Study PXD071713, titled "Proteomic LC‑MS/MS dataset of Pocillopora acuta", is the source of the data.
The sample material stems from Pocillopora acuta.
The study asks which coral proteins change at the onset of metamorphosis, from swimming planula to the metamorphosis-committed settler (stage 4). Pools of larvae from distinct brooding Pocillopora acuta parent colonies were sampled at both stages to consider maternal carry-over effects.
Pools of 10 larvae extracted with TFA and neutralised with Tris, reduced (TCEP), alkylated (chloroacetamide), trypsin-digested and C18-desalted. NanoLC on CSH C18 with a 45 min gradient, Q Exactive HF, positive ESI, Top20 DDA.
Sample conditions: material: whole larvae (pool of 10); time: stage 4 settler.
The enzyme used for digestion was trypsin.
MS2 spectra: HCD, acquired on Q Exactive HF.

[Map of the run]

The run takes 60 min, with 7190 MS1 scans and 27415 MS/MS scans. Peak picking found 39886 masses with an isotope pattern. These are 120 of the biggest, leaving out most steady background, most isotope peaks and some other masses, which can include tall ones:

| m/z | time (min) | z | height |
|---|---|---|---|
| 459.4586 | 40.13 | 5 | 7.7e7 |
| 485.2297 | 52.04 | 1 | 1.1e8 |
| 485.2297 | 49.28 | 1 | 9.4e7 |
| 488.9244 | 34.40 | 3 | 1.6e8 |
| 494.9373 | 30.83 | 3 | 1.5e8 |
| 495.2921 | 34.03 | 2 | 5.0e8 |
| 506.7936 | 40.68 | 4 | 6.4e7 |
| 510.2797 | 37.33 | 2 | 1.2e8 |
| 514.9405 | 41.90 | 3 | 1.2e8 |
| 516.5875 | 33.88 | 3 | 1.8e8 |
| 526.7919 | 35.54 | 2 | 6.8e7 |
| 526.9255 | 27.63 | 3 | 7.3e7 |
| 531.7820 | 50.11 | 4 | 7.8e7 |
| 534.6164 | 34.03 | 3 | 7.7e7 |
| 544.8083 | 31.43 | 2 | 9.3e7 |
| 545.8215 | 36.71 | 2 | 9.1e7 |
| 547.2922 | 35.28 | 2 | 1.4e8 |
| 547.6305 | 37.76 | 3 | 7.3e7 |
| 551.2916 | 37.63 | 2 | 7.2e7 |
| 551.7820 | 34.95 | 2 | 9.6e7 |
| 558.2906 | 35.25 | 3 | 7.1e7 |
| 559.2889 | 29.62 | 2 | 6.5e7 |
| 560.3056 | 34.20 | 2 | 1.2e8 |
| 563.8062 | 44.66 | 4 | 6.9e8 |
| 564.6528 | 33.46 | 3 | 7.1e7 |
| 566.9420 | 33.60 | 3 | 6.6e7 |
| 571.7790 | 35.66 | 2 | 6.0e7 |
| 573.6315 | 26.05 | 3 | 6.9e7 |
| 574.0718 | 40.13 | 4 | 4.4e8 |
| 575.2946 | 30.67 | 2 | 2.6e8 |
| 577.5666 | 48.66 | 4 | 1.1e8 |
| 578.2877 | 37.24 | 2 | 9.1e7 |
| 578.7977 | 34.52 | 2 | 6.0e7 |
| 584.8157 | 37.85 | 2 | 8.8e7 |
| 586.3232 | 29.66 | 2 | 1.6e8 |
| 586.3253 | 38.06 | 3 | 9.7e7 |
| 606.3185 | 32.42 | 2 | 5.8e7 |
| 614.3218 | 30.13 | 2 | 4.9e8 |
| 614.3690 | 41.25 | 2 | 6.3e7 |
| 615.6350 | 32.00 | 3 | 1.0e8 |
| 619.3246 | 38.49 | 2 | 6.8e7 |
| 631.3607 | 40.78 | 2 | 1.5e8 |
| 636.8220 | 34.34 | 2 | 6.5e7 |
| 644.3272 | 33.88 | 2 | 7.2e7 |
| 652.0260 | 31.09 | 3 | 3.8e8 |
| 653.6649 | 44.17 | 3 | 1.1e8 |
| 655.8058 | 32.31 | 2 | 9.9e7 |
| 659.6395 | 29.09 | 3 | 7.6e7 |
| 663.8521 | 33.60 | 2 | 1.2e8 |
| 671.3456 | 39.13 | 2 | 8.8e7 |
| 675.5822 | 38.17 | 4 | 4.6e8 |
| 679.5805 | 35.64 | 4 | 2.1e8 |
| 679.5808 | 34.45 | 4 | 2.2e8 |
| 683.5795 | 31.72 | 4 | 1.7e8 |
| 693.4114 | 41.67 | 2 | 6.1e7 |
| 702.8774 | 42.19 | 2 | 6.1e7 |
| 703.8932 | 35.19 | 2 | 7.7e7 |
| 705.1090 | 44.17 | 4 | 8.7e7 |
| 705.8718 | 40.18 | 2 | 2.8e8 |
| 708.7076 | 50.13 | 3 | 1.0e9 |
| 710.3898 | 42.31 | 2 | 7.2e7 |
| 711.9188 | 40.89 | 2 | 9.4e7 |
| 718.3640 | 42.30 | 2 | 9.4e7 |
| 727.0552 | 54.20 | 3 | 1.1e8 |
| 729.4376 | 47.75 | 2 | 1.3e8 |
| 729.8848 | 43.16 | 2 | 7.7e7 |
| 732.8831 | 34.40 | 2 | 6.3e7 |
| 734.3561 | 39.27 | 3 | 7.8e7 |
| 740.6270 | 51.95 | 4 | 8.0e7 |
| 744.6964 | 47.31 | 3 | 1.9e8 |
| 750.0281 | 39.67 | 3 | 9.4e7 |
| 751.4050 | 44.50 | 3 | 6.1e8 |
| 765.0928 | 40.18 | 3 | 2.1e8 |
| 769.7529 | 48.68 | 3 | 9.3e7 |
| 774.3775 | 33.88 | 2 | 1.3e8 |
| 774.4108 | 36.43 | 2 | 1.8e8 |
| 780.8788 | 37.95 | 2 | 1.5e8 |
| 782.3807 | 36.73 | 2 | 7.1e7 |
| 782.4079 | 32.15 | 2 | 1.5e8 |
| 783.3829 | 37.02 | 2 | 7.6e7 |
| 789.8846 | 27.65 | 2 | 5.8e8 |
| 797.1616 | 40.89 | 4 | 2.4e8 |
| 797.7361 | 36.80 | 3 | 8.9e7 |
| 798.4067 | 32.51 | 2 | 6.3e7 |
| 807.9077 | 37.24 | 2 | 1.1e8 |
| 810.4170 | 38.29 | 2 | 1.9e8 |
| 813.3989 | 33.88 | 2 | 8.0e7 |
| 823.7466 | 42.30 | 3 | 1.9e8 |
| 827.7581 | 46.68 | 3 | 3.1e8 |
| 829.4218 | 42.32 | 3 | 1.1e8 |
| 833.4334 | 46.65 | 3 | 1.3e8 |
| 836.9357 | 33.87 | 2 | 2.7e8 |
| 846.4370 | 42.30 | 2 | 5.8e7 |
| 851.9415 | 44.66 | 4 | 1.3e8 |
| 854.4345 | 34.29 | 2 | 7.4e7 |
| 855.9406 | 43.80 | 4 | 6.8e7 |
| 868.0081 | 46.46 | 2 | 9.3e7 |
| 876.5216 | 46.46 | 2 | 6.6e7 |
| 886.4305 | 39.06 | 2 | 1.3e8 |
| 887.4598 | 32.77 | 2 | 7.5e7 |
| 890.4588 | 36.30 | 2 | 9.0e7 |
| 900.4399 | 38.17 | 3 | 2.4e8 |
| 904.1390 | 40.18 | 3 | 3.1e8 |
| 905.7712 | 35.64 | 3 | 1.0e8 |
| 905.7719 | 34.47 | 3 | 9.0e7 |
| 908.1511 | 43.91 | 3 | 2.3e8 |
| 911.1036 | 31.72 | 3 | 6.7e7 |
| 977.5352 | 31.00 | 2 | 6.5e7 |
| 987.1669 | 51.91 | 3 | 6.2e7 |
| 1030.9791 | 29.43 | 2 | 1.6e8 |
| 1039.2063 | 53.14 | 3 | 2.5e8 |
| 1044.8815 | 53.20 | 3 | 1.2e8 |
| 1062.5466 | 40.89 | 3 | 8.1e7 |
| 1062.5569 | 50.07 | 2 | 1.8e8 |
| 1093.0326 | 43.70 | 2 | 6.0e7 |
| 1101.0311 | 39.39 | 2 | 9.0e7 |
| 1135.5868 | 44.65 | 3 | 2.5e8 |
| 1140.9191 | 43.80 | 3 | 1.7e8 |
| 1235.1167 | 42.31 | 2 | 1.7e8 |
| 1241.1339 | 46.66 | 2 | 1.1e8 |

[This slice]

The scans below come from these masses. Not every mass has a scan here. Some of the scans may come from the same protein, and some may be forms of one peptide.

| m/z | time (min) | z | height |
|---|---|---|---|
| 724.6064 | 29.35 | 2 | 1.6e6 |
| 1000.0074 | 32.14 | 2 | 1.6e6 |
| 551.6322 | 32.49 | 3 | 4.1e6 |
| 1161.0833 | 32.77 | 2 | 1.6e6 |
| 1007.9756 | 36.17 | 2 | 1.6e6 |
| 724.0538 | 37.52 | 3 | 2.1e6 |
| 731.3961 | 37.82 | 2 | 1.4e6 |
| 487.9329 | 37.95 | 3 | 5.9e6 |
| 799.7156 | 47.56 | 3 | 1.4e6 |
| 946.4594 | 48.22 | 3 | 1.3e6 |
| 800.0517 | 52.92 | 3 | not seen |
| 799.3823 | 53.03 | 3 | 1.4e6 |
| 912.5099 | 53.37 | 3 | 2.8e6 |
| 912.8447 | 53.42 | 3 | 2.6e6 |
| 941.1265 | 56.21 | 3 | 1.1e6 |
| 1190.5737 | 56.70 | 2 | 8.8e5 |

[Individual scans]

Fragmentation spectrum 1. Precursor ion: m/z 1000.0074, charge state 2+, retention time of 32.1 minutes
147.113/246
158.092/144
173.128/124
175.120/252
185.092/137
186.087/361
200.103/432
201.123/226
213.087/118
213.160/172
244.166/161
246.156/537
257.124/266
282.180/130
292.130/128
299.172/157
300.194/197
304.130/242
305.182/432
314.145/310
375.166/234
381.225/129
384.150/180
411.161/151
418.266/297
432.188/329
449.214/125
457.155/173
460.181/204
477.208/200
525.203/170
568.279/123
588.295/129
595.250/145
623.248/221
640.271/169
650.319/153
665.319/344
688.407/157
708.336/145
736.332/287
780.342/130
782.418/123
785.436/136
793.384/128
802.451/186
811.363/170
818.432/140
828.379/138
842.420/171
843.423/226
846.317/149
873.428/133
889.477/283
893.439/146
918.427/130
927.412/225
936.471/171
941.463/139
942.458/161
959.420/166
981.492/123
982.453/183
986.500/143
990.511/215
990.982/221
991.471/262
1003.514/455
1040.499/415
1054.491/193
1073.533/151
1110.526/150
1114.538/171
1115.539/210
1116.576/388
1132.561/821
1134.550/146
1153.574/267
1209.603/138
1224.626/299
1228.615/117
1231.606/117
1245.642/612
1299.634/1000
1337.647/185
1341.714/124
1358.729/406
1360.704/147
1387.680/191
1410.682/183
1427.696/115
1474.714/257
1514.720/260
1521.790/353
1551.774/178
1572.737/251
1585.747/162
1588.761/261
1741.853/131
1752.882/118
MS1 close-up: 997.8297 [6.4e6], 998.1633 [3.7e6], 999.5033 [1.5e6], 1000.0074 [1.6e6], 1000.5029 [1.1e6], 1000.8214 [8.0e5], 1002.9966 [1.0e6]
Fragment annotation: y1 +K (147.113) | y3 +GT (305.182) | y4 +I (418.266) | y9 (889.477) | y10 +N (1003.514) | y11 +E (1132.561) | y12 +I (1245.642) | y13 +L (1358.729) | y14 +Y (1521.790) | b2 +NA (186.087) | b3 +A (257.124) | b4 +G (314.145) | b5 +Y (477.208) | b6 +Y (640.271) | y10-NH3 (986.500) | y11-H2O (1114.538) | y11-NH3 (1115.539) | y12-NH3 (1228.615) | b5-NH3 (460.181) | b6-NH3 (623.248) | b7-NH3 (736.332) | a2 (158.092) | a5 (449.214) | prec-NH3(2+) (990.982) | int AAG (200.103) | int AGY (292.130)
Candidate sequences:
1. NAAGYYLIENSNGNVIGTK selected as M+1 (confidence 99%)
From: Uncharacterized protein (pdam_00007284, A0A3M6UNA0, Pocillopora damicornis)

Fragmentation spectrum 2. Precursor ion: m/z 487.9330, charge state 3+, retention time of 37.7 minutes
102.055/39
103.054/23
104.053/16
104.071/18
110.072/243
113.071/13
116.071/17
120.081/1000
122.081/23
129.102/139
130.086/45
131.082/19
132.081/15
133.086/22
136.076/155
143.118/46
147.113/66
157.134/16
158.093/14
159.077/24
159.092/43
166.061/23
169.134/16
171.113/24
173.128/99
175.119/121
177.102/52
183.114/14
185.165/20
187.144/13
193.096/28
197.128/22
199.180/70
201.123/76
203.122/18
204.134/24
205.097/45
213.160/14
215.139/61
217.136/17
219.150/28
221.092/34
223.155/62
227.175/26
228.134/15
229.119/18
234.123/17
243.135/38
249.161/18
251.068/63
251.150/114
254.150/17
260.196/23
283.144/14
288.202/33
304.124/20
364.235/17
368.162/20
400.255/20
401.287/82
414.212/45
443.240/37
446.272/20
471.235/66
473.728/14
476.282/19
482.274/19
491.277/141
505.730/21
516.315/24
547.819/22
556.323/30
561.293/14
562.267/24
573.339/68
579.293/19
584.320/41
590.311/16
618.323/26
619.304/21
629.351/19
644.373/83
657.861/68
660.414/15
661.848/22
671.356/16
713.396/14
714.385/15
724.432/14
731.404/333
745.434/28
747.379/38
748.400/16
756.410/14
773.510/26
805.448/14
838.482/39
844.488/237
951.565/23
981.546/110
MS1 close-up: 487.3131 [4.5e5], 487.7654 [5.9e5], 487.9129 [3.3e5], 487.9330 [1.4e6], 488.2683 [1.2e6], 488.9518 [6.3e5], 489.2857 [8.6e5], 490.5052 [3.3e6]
Fragment annotation: y1 +R (175.119) | y2 +L (288.202) | y3 +L (401.287) | y4 +D (516.315) | y5 +G (573.339) | y6 +A (644.373) | y7 +S (731.404) | y8 +L (844.488) | y9 +H (981.546) | y9(2+) (491.277) | y10(2+) +I (547.819) | y11(2+) +Y (629.351) | y12(2+) +G (657.861) | b2 +FG (205.097) | b3 +Y (368.162) | y1-NH3 (158.093) | y7-H2O (713.396) | y7-NH3 (714.385) | y9-H2O(2+) (482.274) | a2 (177.102) | int SA-CO (131.082) | int SA (159.077) | int LS-CO (173.128) | int LS-H2O (183.114) | int GY-CO (193.096) | int LL-CO (199.180) | int LS (201.123) | int GY (221.092) | int IH-CO (223.155) | int LL (227.175) | int DL (229.119) | int IH (251.150) | int IHL (364.235) | int YIH (414.212) | int GYIH (471.235) | immonium H (110.072) | immonium F (120.081) | immonium Y (136.076)
Candidate sequences:
1. FGYIHLSAGDLLR (confidence 99%)
From: UMP-CMP kinase (PMEA_00006517, A0AAU9WK31, Pocillopora meandrina)

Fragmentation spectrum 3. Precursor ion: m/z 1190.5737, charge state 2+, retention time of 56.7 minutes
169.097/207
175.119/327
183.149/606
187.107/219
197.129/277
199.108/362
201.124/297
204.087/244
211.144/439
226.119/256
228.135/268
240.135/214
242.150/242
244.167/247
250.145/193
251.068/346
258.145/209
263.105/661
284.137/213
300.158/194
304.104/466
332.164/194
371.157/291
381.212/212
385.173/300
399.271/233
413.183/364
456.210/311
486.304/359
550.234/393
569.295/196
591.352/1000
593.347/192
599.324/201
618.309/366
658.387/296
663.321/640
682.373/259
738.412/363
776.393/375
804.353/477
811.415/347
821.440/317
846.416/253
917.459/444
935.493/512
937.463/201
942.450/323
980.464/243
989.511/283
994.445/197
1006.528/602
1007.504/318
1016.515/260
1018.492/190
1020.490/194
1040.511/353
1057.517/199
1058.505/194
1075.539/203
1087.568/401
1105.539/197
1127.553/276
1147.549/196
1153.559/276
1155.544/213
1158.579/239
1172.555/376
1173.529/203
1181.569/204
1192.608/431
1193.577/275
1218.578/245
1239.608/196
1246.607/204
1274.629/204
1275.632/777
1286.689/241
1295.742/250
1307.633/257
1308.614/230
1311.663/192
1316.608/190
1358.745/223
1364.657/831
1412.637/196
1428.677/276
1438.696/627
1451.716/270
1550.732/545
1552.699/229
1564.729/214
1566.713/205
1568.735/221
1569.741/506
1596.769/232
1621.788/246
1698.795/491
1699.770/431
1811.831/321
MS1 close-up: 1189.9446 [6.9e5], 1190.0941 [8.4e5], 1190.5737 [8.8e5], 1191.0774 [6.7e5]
Fragment annotation: y5 (618.309) | y7 +EV (846.416) | y8 +A (917.459) | y9 +V (1016.515) | y10 +A (1087.568) | y12 +GM (1275.632) | y13 +Y (1438.696) | y14 +M (1569.741) | y15 +E (1698.795) | y16 +L (1811.831) | b2 +AP (169.097) | b5 +TGE (456.210) | b6 +L (569.295) | b7 +L (682.373) | b8 +E (811.415) | b9 +M (942.450) | b10 +Y (1105.539) | y14-NH3 (1552.699) | y18-H2O(2+) (1018.492) | a3 (242.150) | prec-H2O(2+) (1181.569) | int GEL (300.158) | int PTGE (385.173)
Candidate sequences:
1. APTGELLEMYGMAVAEVDENLK (confidence 99%)
From: Pathogen-related protein (pdam_00014686, A0A3M6U3D5, Pocillopora damicornis)

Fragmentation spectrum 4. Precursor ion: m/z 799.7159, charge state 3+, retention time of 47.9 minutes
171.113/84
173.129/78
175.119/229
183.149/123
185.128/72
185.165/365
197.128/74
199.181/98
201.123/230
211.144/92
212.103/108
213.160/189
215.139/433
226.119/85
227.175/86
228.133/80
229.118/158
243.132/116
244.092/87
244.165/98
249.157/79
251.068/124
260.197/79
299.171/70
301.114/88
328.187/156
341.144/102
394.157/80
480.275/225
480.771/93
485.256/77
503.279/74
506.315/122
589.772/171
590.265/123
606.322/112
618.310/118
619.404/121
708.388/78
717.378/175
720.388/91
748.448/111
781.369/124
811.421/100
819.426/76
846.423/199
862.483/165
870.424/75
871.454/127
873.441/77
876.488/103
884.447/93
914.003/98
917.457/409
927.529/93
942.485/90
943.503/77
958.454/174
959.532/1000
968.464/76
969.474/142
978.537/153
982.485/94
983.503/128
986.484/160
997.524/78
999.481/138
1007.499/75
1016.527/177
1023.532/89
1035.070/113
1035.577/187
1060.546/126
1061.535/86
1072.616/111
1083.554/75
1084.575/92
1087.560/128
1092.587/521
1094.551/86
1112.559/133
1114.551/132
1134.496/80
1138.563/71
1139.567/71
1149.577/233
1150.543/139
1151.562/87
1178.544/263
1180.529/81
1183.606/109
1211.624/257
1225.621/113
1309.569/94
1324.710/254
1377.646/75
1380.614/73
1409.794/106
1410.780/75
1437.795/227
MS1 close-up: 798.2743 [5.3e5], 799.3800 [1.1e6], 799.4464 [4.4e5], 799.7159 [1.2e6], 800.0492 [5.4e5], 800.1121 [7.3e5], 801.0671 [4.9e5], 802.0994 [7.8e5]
Fragment annotation: y2 +LK (260.197) | y4 +EN (503.279) | y5 +D (618.310) | y6 +V (717.378) | y7 +E (846.423) | y8 +A (917.457) | y9 +V (1016.527) | y10 +A (1087.560) | b8 (811.421) | b9 +M[Oxidation] (958.454) | b11 +YG (1178.544) | b12 +M (1309.569) | b13 +A (1380.614) | a11 (1150.543)
Candidate sequences:
1. APTGELLEM[Oxidation]YGMAVAEVDENLK selected as M+1 (confidence 98%)
From: Pathogen-related protein (pdam_00014686, A0A3M6U3D5, Pocillopora damicornis)

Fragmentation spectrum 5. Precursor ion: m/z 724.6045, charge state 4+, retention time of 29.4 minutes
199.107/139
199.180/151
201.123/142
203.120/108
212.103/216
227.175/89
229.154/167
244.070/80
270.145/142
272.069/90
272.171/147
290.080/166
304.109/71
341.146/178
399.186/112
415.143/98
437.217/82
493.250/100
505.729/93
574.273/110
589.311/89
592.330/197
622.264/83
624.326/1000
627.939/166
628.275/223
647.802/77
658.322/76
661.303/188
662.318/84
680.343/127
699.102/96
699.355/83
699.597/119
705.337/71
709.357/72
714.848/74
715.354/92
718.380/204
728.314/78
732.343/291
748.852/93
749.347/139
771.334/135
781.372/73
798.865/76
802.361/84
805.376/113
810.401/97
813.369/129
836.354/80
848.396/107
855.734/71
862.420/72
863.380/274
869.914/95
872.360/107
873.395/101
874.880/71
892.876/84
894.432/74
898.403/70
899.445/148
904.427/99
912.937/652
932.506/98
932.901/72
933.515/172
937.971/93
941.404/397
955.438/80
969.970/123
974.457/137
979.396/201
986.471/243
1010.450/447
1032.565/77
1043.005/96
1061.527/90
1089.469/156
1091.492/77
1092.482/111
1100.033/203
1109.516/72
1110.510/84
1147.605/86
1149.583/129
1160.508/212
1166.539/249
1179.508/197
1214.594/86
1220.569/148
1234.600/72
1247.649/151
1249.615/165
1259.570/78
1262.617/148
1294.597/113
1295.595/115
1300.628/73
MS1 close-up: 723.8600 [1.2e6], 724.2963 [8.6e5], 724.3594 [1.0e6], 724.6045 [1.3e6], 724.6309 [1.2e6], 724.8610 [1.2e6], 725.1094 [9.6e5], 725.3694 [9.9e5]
Fragment annotation: y2 +PL (229.154) | y15(2+) (912.937) | y16(2+) +F (986.471) | y17(2+) +L (1043.005) | y18(2+) +N (1100.033) | y19(2+) +V (1149.583) | y21(2+) +AE (1249.615) | y23(3+) +PT (899.445) | b2 +TP (199.107) | b8 (810.401) | y15-NH3(2+) (904.427) | b17-H2O(2+) (955.438)
Candidate sequences:
1. TPPTAEVNLFPGEEEC[Carbamidomethyl]RRPENNKPL selected as M+1 (confidence 90%)
From: DNA/RNA non-specific endonuclease/pyrophosphatase/phosphodiesterase domain-containing protein (pdam_00023295, A0A3M6UXW6, Pocillopora damicornis)

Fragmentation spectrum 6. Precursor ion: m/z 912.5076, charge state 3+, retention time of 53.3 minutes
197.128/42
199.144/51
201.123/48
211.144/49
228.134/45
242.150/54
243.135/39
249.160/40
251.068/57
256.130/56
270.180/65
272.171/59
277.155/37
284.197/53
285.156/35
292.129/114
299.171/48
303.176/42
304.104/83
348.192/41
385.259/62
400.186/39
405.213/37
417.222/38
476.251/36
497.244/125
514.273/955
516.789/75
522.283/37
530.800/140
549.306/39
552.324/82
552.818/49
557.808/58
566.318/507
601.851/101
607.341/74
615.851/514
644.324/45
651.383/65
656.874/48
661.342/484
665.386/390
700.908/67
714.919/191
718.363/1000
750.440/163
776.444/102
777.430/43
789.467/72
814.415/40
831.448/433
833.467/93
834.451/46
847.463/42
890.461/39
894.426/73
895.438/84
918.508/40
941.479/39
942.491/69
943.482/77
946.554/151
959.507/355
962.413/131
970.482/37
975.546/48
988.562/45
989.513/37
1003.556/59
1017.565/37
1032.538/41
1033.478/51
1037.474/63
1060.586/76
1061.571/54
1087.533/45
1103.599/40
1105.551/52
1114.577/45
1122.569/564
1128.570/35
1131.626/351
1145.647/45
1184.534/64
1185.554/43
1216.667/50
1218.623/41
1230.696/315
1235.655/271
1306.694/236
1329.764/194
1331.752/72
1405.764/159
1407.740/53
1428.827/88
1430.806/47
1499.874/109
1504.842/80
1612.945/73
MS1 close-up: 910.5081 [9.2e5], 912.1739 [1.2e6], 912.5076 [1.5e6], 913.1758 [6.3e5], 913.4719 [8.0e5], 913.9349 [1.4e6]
Fragment annotation: y2 +QR (303.176) | y3 +N (417.222) | y4 +P (514.273) | y5 +F (661.342) | y6 +G (718.363) | y7 +L (831.448) | y8 +Q (959.507) | y9 +Y (1122.569) | y10 +L (1235.655) | y11 +A (1306.694) | y12 +V (1405.764) | y13 +V (1504.842) | b3 +VAL (284.197) | b5 +QH (549.306) | b7 +NL (776.444) | b8 +G (833.467) | b9 +L (946.554) | b10 +G (1003.556) | b11 +G (1060.586) | b11(2+) (530.800) | b12 +A (1131.626) | b12(2+) (566.318) | b13 +V (1230.696) | b13(2+) (615.851) | b14 +V (1329.764) | b14(2+) (665.386) | b15 +V (1428.827) | b15(2+) (714.919) | b16 +A (1499.874) | b16(2+) (750.440) | b17 +L (1612.945) | b24(2+) (1216.667) | y4-NH3 (497.244) | y5-NH3 (644.324) | y7-NH3 (814.415) | y8-NH3 (942.491) | y9-NH3 (1105.551) | y10-NH3 (1218.623) | b11-NH3(2+) (522.283) | b12-NH3(2+) (557.808) | b13-NH3(2+) (607.341) | b14-NH3(2+) (656.874) | int VV (199.144) | int NL (228.134) | int LQ (242.150) | int LY-CO (249.160) | int AVV (270.180) | int LY (277.155) | int NLG (285.156) | int YQ (292.129) | int QLG (299.171) | int ALY (348.192) | int LYQ (405.213) | int ALYQ (476.251)
Candidate sequences:
1. VALQHNLGLGGAVVVALYQLGFPNQR selected as M+1 (confidence 99%)
From: Sterol carrier protein 2 (pdam_00005308, A0A3M6U2L2, Pocillopora damicornis)

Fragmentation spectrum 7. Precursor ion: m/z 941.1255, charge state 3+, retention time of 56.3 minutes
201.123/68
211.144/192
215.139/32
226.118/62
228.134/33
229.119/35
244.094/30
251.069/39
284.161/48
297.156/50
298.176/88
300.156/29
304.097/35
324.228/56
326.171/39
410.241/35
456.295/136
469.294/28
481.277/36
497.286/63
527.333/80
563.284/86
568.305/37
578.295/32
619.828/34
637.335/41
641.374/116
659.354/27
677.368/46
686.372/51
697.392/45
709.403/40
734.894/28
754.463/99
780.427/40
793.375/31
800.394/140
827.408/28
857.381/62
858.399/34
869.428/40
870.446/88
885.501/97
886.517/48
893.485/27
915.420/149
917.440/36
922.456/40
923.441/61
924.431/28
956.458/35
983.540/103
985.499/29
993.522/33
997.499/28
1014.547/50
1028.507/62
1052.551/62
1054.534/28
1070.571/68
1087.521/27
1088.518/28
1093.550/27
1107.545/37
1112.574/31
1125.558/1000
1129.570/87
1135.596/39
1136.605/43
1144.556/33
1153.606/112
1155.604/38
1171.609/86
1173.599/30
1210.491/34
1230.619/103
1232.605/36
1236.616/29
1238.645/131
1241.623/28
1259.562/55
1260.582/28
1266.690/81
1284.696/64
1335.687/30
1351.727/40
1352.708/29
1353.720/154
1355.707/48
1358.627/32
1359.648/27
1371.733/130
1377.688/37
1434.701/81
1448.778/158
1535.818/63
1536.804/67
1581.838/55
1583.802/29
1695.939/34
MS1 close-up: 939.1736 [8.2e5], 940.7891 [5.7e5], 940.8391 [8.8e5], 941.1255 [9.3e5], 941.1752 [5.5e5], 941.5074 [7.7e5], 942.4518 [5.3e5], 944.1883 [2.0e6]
Fragment annotation: y4 (456.295) | y5 +A (527.333) | y6 +N (641.374) | y7 +L (754.463) | y8 +M (885.501) | y9 +E (1014.547) | y10 +D (1129.570) | y11 +T (1230.619) | y12 +F (1377.688) | y13 +G (1434.701) | b2 +EV (229.119) | b3 +A (300.156) | b8 (780.427) | b6-H2O (578.295) | a2 (201.123)
Candidate sequences:
1. EVAPQALALC[Carbamidomethyl]DAFGFTDEMLNAPIAR selected as M+1 (confidence 98%)
From: Acyl-coenzyme A oxidase (pdam_00018765, A0A3M6T5F5, Pocillopora damicornis)

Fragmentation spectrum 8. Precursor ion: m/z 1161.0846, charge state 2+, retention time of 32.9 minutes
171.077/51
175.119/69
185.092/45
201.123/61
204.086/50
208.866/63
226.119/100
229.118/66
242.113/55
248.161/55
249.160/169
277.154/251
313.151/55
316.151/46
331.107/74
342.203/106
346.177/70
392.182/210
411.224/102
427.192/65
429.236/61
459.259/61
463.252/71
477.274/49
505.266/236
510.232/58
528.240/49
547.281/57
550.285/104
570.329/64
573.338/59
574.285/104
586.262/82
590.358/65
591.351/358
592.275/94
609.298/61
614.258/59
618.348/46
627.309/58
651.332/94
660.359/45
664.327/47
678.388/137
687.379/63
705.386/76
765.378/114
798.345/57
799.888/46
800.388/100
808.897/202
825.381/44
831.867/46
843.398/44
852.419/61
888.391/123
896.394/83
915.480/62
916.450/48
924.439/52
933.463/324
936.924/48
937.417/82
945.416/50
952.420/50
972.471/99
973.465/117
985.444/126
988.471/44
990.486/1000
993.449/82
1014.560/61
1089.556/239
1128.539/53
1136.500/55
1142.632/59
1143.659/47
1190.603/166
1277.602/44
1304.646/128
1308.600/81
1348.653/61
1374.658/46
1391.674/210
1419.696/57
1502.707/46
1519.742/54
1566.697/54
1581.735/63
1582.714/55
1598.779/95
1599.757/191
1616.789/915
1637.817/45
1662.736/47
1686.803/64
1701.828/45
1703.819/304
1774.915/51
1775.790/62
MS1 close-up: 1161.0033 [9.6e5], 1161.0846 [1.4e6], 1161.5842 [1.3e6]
Fragment annotation: y2 +TK (248.161) | y4 +NT (463.252) | y5 +S (550.285) | y6 +T (651.332) | y7 +N (765.378) | y9 +PA (933.463) | y10 +G (990.486) | y11 +V (1089.556) | y12 +T (1190.603) | y13 +N (1304.646) | y14 +S (1391.674) | y15 +Q (1519.742) | y16 +P (1616.789) | y16(2+) (808.897) | y17 +S (1703.819) | y17(2+) (852.419) | b2 +LY (277.154) | b4 +LD (505.266) | b5 +L (618.348) | b6 +S (705.386) | y10-H2O (972.471) | y10-NH3 (973.465) | y14-NH3 (1374.658) | y15-NH3 (1502.707) | y16-H2O (1598.779) | y16-NH3 (1599.757) | y16-H2O(2+) (799.888) | y16-NH3(2+) (800.388) | y17-NH3 (1686.803) | b6-H2O (687.379) | a2 (249.160) | a4 (477.274) | a5 (590.358) | int SP (185.092) | int LS (201.123) | int PQ (226.119) | int LD (229.118) | int SPQ (313.151) | int DLS (316.151) | int LDL (342.203) | int YLD (392.182) | int PQSN (427.192) | int LDLS (429.236) | int PQSNT (528.240) | int PQSNTV (627.309)
Candidate sequences:
1. LYLDLSPQSNTVGPANTSNTTK (confidence 98%)
From: Uncharacterized protein (pdam_00007284, A0A3M6UNA0, Pocillopora damicornis)

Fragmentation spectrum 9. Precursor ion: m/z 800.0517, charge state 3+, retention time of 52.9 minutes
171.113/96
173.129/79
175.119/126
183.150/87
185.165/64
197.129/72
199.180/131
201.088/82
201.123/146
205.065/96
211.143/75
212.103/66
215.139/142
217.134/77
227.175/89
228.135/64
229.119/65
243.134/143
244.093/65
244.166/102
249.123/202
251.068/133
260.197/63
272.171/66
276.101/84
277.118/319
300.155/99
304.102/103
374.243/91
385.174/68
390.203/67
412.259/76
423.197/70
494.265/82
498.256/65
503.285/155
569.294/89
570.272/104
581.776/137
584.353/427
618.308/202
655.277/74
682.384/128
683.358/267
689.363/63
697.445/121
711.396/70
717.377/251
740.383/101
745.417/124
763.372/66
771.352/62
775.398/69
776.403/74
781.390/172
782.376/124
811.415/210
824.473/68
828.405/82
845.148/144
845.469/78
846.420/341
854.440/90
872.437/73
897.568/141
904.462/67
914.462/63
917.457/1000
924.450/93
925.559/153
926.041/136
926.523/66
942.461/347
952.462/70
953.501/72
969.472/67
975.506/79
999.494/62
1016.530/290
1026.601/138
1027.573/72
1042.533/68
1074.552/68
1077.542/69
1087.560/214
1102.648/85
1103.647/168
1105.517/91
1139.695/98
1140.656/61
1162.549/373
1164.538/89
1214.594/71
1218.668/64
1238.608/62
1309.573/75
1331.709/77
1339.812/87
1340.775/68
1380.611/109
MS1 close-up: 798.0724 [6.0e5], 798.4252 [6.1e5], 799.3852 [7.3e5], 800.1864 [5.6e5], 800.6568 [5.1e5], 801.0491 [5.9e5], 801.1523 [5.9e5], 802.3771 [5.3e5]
Fragment annotation: y2 +LK (260.197) | y3 +N (374.243) | y4 +E (503.285) | y5 +D (618.308) | y6 +V (717.377) | y7 +E (846.420) | y8 +A (917.457) | y9 +V (1016.530) | y10 +A (1087.560) | b6 (569.294) | b7 +L (682.384) | b8 +E (811.415) | b9 +M (942.461) | b10 +Y (1105.517) | b11 +G (1162.549) | b12 +M[Oxidation] (1309.573) | b13 +A (1380.611) | y7-H2O (828.405) | y9-NH3 (999.494) | b9-H2O (924.450) | a9 (914.462) | int GM[Oxidation]A (276.101) | int GEL (300.155) | int PTGE (385.174) | int PTGEL (498.256)
Candidate sequences:
1. APTGELLEMYGM[Oxidation]AVAEVDENLK selected as M+2 (confidence 99%)
From: Pathogen-related protein (pdam_00014686, A0A3M6U3D5, Pocillopora damicornis)

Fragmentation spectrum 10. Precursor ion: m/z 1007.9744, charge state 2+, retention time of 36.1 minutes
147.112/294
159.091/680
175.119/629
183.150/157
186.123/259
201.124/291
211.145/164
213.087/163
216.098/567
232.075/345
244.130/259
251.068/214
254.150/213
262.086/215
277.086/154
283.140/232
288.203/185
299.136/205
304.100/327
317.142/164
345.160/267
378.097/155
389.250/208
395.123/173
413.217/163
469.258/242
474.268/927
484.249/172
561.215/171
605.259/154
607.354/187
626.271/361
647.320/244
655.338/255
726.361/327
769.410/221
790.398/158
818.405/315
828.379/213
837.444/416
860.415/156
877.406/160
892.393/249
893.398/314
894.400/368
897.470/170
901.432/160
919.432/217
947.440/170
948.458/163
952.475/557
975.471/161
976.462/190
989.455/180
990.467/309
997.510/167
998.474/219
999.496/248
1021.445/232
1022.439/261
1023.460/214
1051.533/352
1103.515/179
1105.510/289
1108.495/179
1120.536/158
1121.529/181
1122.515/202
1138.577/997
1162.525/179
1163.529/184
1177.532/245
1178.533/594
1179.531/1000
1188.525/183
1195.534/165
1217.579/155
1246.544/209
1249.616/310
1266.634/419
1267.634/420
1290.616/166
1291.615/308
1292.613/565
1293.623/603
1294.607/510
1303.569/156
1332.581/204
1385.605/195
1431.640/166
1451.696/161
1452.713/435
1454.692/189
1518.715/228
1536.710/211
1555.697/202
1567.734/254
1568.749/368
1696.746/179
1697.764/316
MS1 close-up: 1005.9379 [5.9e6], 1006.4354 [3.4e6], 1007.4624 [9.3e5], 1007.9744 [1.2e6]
Fragment annotation: y1 +R (175.119) | y2 +I (288.203) | y3 +T (389.250) | y5 +AF (607.354) | y7 +TE (837.444) | y8 +D (952.475) | y9 +V (1051.533) | y10 +S (1138.577) | y11 +Q (1266.634) | y12 +W (1452.713) | y13 +D (1567.734) | b2 +TN (216.098) | b3 +T (317.142) | b5 +ED (561.215) | y11-NH3 (1249.616) | y16-H2O(2+) (947.440) | b3-H2O (299.136) | immonium W (159.091) | y11 13C (1267.634) | y13 13C (1568.749)
Candidate sequences:
1. TNTEDWQSVDTEAFTIR selected as M+2 (confidence 99%)
From: Pathogen-related protein (pdam_00014686, A0A3M6U3D5, Pocillopora damicornis)

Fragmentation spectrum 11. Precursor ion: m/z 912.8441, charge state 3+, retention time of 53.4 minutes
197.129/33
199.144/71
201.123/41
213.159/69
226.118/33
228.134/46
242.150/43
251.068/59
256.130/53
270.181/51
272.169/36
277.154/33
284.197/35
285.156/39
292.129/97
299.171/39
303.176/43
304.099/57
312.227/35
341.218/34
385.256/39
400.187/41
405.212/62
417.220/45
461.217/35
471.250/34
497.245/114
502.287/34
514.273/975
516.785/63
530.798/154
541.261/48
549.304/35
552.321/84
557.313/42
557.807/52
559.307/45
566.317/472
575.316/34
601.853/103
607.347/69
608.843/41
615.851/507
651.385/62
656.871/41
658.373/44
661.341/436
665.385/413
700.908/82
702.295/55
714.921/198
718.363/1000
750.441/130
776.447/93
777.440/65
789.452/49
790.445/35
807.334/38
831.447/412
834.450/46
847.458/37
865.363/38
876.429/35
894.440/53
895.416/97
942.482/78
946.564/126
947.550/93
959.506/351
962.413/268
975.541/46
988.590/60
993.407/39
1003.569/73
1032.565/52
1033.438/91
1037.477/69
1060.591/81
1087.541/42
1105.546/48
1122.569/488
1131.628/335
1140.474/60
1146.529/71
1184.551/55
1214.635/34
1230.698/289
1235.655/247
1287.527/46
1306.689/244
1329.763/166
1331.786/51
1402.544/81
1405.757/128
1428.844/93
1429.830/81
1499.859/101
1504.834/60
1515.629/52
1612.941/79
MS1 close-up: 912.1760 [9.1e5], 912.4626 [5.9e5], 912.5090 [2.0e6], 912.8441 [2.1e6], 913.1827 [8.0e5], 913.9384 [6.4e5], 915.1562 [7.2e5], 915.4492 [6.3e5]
Fragment annotation: y2 +QR (303.176) | y3 +N (417.220) | y4 +P (514.273) | y5 +F (661.341) | y6 +G (718.363) | y7 +L (831.447) | y8 +Q (959.506) | y9 +Y (1122.569) | y10 +L (1235.655) | y11 +A (1306.689) | y12 +V (1405.757) | y13 +V (1504.834) | b3 +VAL (284.197) | b7 (776.447) | b10 +GLG (1003.569) | b10(2+) (502.287) | b11 +G (1060.591) | b11(2+) (530.798) | b12 +A (1131.628) | b12(2+) (566.317) | b13 +V (1230.698) | b13(2+) (615.851) | b14 +V (1329.763) | b14(2+) (665.385) | b15 +V (1428.844) | b15(2+) (714.921) | b16 +A (1499.859) | b16(2+) (750.441) | b17 +L (1612.941) | y4-NH3 (497.245) | y8-NH3 (942.482) | y9-NH3 (1105.546) | b12-H2O(2+) (557.313) | b12-NH3(2+) (557.807) | b14-NH3(2+) (656.871) | int VV (199.144) | int NL (228.134) | int LQ (242.150) | int AVV (270.181) | int LY (277.154) | int NLG (285.156) | int YQ (292.129) | int QLG (299.171) | int LGLG (341.218) | int LYQ (405.212)
Candidate sequences:
1. VALQHNLGLGGAVVVALYQLGFPNQR selected as M+2 (confidence 99%)
From: Sterol carrier protein 2 (pdam_00005308, A0A3M6U2L2, Pocillopora damicornis)

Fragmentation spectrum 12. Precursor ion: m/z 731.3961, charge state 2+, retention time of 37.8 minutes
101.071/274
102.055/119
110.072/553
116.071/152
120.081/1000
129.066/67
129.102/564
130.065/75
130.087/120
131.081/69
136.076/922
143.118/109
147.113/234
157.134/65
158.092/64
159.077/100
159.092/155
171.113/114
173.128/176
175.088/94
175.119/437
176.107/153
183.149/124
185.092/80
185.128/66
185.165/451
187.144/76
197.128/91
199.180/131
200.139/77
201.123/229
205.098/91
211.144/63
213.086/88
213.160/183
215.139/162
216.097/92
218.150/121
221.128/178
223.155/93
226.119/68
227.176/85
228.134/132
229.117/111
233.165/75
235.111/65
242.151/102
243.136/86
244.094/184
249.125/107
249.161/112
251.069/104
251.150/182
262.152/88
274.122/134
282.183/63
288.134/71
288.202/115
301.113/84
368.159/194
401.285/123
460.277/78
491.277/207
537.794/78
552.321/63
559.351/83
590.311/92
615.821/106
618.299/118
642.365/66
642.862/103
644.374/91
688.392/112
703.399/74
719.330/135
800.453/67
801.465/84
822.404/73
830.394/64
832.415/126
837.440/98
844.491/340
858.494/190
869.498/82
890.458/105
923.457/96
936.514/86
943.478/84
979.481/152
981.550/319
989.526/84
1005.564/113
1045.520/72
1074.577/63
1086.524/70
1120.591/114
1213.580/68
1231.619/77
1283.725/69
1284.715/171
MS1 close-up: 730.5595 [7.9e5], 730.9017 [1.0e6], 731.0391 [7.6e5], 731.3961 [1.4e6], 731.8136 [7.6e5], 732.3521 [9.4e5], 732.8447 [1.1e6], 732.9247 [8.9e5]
Same neutral mass as scan 2, at another charge and at about the same time. Shared peaks include scan 2's b3, y1, y2, y3, y6, y8, y9 and y9(2+).
Fragment annotation: y1 +R (175.119) | y2 +L (288.202) | y3 +L (401.285) | y6 +AGD (644.374) | y8 +LS (844.491) | y9 +H (981.550) | y9(2+) (491.277) | b2 +FG (205.098) | b3 +Y (368.159) | b5 +IH (618.299) | y1-NH3 (158.092) | a5 (590.311) | int SAG (216.097) | int AGD (244.094) | immonium H (110.072) | immonium F (120.081) | immonium Y (136.076)
Candidate sequences:
1. FGYIHLSAGDLLR (confidence 99%)
From: UMP-CMP kinase (PMEA_00006517, A0AAU9WK31, Pocillopora meandrina)

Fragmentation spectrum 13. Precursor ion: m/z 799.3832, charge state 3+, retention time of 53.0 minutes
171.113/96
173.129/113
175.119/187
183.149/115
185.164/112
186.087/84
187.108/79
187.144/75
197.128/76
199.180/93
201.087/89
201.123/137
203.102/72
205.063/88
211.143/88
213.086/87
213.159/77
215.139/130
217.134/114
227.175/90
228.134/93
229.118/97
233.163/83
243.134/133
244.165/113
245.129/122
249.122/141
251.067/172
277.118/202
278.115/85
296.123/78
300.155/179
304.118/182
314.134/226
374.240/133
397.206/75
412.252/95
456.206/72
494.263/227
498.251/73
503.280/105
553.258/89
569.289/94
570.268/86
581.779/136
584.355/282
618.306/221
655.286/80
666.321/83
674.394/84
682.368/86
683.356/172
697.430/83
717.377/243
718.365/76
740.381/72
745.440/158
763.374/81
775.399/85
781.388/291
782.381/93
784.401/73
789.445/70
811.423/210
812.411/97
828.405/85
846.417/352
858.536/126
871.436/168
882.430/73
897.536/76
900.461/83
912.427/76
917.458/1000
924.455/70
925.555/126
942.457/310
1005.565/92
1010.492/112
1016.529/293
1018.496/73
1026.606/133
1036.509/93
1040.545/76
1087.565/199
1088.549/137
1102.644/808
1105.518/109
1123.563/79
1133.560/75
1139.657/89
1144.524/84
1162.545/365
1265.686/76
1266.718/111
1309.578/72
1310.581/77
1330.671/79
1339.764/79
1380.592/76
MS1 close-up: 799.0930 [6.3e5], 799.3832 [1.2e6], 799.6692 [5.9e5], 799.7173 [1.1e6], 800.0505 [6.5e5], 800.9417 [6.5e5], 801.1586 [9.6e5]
Relative to scan 3, the neutral mass is about 15.99 Da heavier. Shared peaks include scan 3's b8, b9, b10, y5, y7, y8, y9 and y10.
Fragment annotation: y3 +NLK (374.240) | y4 +E (503.280) | y5 +D (618.306) | y6 +V (717.377) | y7 +E (846.417) | y8 +A (917.458) | y9 +V (1016.529) | y10 +A (1087.565) | b5 (456.206) | b6 +L (569.289) | b7 +L (682.368) | b8 +E (811.423) | b9 +M (942.457) | b10 +Y (1105.518) | b11 +G (1162.545) | b12 +M[Oxidation] (1309.578) | b13 +A (1380.592) | y7-H2O (828.405) | b9-H2O (924.455) | b11-H2O (1144.524) | int GEL (300.155) | int PTGEL (498.251) | b12 13C (1310.581)
Candidate sequences:
1. APTGELLEMYGM[Oxidation]AVAEVDENLK (confidence 99%)
From: Pathogen-related protein (pdam_00014686, A0A3M6U3D5, Pocillopora damicornis)

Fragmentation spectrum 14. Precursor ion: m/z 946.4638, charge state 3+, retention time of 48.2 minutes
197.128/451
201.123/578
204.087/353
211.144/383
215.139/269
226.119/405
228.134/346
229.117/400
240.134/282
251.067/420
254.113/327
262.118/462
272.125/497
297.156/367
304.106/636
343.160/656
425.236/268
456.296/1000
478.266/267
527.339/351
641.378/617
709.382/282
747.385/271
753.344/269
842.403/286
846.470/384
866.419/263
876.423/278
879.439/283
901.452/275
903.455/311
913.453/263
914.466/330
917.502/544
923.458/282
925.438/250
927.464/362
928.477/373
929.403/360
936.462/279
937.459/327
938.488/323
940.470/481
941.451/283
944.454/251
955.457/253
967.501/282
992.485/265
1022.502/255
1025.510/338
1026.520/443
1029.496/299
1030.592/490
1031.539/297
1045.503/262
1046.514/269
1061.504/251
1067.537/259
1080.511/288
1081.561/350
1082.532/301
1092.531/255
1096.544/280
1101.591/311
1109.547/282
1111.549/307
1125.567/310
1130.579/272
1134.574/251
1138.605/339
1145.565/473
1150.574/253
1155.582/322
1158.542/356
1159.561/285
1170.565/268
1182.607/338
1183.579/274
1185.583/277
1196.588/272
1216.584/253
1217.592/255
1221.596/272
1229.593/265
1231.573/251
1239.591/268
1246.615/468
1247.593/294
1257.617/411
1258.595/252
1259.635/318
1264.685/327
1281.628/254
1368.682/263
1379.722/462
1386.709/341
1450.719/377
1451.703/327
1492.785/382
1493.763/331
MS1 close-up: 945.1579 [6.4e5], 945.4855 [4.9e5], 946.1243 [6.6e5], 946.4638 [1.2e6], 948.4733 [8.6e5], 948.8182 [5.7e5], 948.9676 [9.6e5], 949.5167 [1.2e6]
Fragment annotation: y4 (456.296) | y5 +A (527.339) | y6 +N (641.378) | y10 (1145.565) | y11 +T (1246.615) | y13 +GF (1450.719) | b2 +EV (229.117) | b7 (709.382) | b12 (1239.591) | y10-CH4SO (1081.561) | y11-NH3 (1229.593) | y13-CH4SO (1386.709) | b11-H2O (1150.574) | b12-H2O (1221.596) | b13-H2O (1368.682) | a2 (201.123)
Candidate sequences:
1. EVAPQALALC[Carbamidomethyl]DAFGFTDEM[Oxidation]LNAPIAR selected as M+1 (confidence 90%)
From: Acyl-coenzyme A oxidase (pdam_00018765, A0A3M6T5F5, Pocillopora damicornis)

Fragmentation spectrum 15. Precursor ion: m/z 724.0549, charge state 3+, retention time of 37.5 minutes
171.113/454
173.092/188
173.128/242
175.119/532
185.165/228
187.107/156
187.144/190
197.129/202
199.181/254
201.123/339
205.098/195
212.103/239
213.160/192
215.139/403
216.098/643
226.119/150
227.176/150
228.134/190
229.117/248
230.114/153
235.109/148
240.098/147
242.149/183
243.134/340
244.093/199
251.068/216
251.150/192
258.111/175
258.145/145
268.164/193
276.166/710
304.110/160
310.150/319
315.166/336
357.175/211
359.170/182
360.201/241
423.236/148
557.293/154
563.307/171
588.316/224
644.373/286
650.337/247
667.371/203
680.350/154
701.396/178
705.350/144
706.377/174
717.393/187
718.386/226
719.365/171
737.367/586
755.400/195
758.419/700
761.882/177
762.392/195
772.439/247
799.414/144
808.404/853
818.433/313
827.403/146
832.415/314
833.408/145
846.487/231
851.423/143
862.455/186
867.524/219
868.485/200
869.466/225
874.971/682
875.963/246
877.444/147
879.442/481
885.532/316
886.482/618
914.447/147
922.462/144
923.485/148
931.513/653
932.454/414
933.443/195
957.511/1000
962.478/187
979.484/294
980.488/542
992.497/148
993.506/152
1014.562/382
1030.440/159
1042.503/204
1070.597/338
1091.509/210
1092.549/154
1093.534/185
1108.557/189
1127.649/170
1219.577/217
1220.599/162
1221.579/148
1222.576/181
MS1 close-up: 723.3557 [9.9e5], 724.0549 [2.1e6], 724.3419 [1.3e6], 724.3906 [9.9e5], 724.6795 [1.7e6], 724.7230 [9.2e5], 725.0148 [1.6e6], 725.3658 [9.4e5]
Fragment annotation: y5 (644.373) | y6 +Q (772.439) | y7 +L (885.532) | y8 +E (1014.562) | y9 +L (1127.649) | b2 +SQ (216.098) | b3 +V (315.166) | b5 +LE (557.293) | b7 +LE (799.414) | b9 +NE (1042.503) | y6-NH3 (755.400) | y7-NH3 (868.485) | y14-H2O(2+) (862.455)
Candidate sequences:
1. SQVLELENELELQQQQIK selected as M+1 (confidence 90%)
From: Uncharacterized protein (PMEA_00005546, A0AAU9WHA3, Pocillopora meandrina)

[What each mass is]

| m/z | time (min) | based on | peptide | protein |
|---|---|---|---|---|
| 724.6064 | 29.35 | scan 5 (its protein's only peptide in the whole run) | TPPTAEVNLFPGEEEC[Carbamidomethyl]RRPENNKPL selected as M+1 | DNA/RNA non-specific endonuclease/pyrophosphatase/phosphodiesterase domain-containing protein (A0A3M6UXW6) (rests on one peptide) |
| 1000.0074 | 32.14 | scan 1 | NAAGYYLIENSNGNVIGTK selected as M+1 | Uncharacterized protein (A0A3M6UNA0) |
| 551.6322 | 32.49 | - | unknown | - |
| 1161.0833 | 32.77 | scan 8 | LYLDLSPQSNTVGPANTSNTTK | Uncharacterized protein (A0A3M6UNA0) |
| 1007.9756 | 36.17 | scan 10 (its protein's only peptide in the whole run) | TNTEDWQSVDTEAFTIR selected as M+2 | Pathogen-related protein (A0A3M6U3D5) (rests on one peptide) |
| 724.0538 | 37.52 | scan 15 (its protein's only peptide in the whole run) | SQVLELENELELQQQQIK selected as M+1 | Uncharacterized protein (A0AAU9WHA3) (rests on one peptide) |
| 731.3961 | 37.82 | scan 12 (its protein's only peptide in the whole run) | FGYIHLSAGDLLR | UMP-CMP kinase (A0AAU9WK31) (rests on one peptide) |
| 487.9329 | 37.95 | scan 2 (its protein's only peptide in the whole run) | FGYIHLSAGDLLR | UMP-CMP kinase (A0AAU9WK31) (rests on one peptide) |
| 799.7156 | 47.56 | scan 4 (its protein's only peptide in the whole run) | APTGELLEM[Oxidation]YGMAVAEVDENLK selected as M+1 | Pathogen-related protein (A0A3M6U3D5) (rests on one peptide) |
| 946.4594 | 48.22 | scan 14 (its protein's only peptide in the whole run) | EVAPQALALC[Carbamidomethyl]DAFGFTDEM[Oxidation]LNAPIAR selected as M+1 | Acyl-coenzyme A oxidase (A0A3M6T5F5) (rests on one peptide) |
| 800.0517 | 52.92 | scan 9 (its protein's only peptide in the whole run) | APTGELLEMYGM[Oxidation]AVAEVDENLK selected as M+2 | Pathogen-related protein (A0A3M6U3D5) (rests on one peptide) |
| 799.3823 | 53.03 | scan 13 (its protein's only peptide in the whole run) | APTGELLEMYGM[Oxidation]AVAEVDENLK | Pathogen-related protein (A0A3M6U3D5) (rests on one peptide) |
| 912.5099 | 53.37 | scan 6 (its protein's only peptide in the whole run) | VALQHNLGLGGAVVVALYQLGFPNQR selected as M+1 | Sterol carrier protein 2 (A0A3M6U2L2) (rests on one peptide) |
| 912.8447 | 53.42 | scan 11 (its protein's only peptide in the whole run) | VALQHNLGLGGAVVVALYQLGFPNQR selected as M+2 | Sterol carrier protein 2 (A0A3M6U2L2) (rests on one peptide) |
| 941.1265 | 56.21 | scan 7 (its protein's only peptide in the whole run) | EVAPQALALC[Carbamidomethyl]DAFGFTDEMLNAPIAR selected as M+1 | Acyl-coenzyme A oxidase (A0A3M6T5F5) (rests on one peptide) |
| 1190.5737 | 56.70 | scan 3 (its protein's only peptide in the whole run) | APTGELLEMYGMAVAEVDENLK | Pathogen-related protein (A0A3M6U3D5) (rests on one peptide) |

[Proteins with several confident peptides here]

- Scans 1 and 8: 2 peptides of Uncharacterized protein (pdam_00007284, A0A3M6UNA0, Pocillopora damicornis). These scans cover residues 107-125 and 201-222 of its 232 residues.
- Scans 3, 4, 9, 10 and 13: 2 peptides of Pathogen-related protein (pdam_00014686, A0A3M6U3D5, Pocillopora damicornis). These scans cover residues 67-83 and 165-186 of its 210 residues.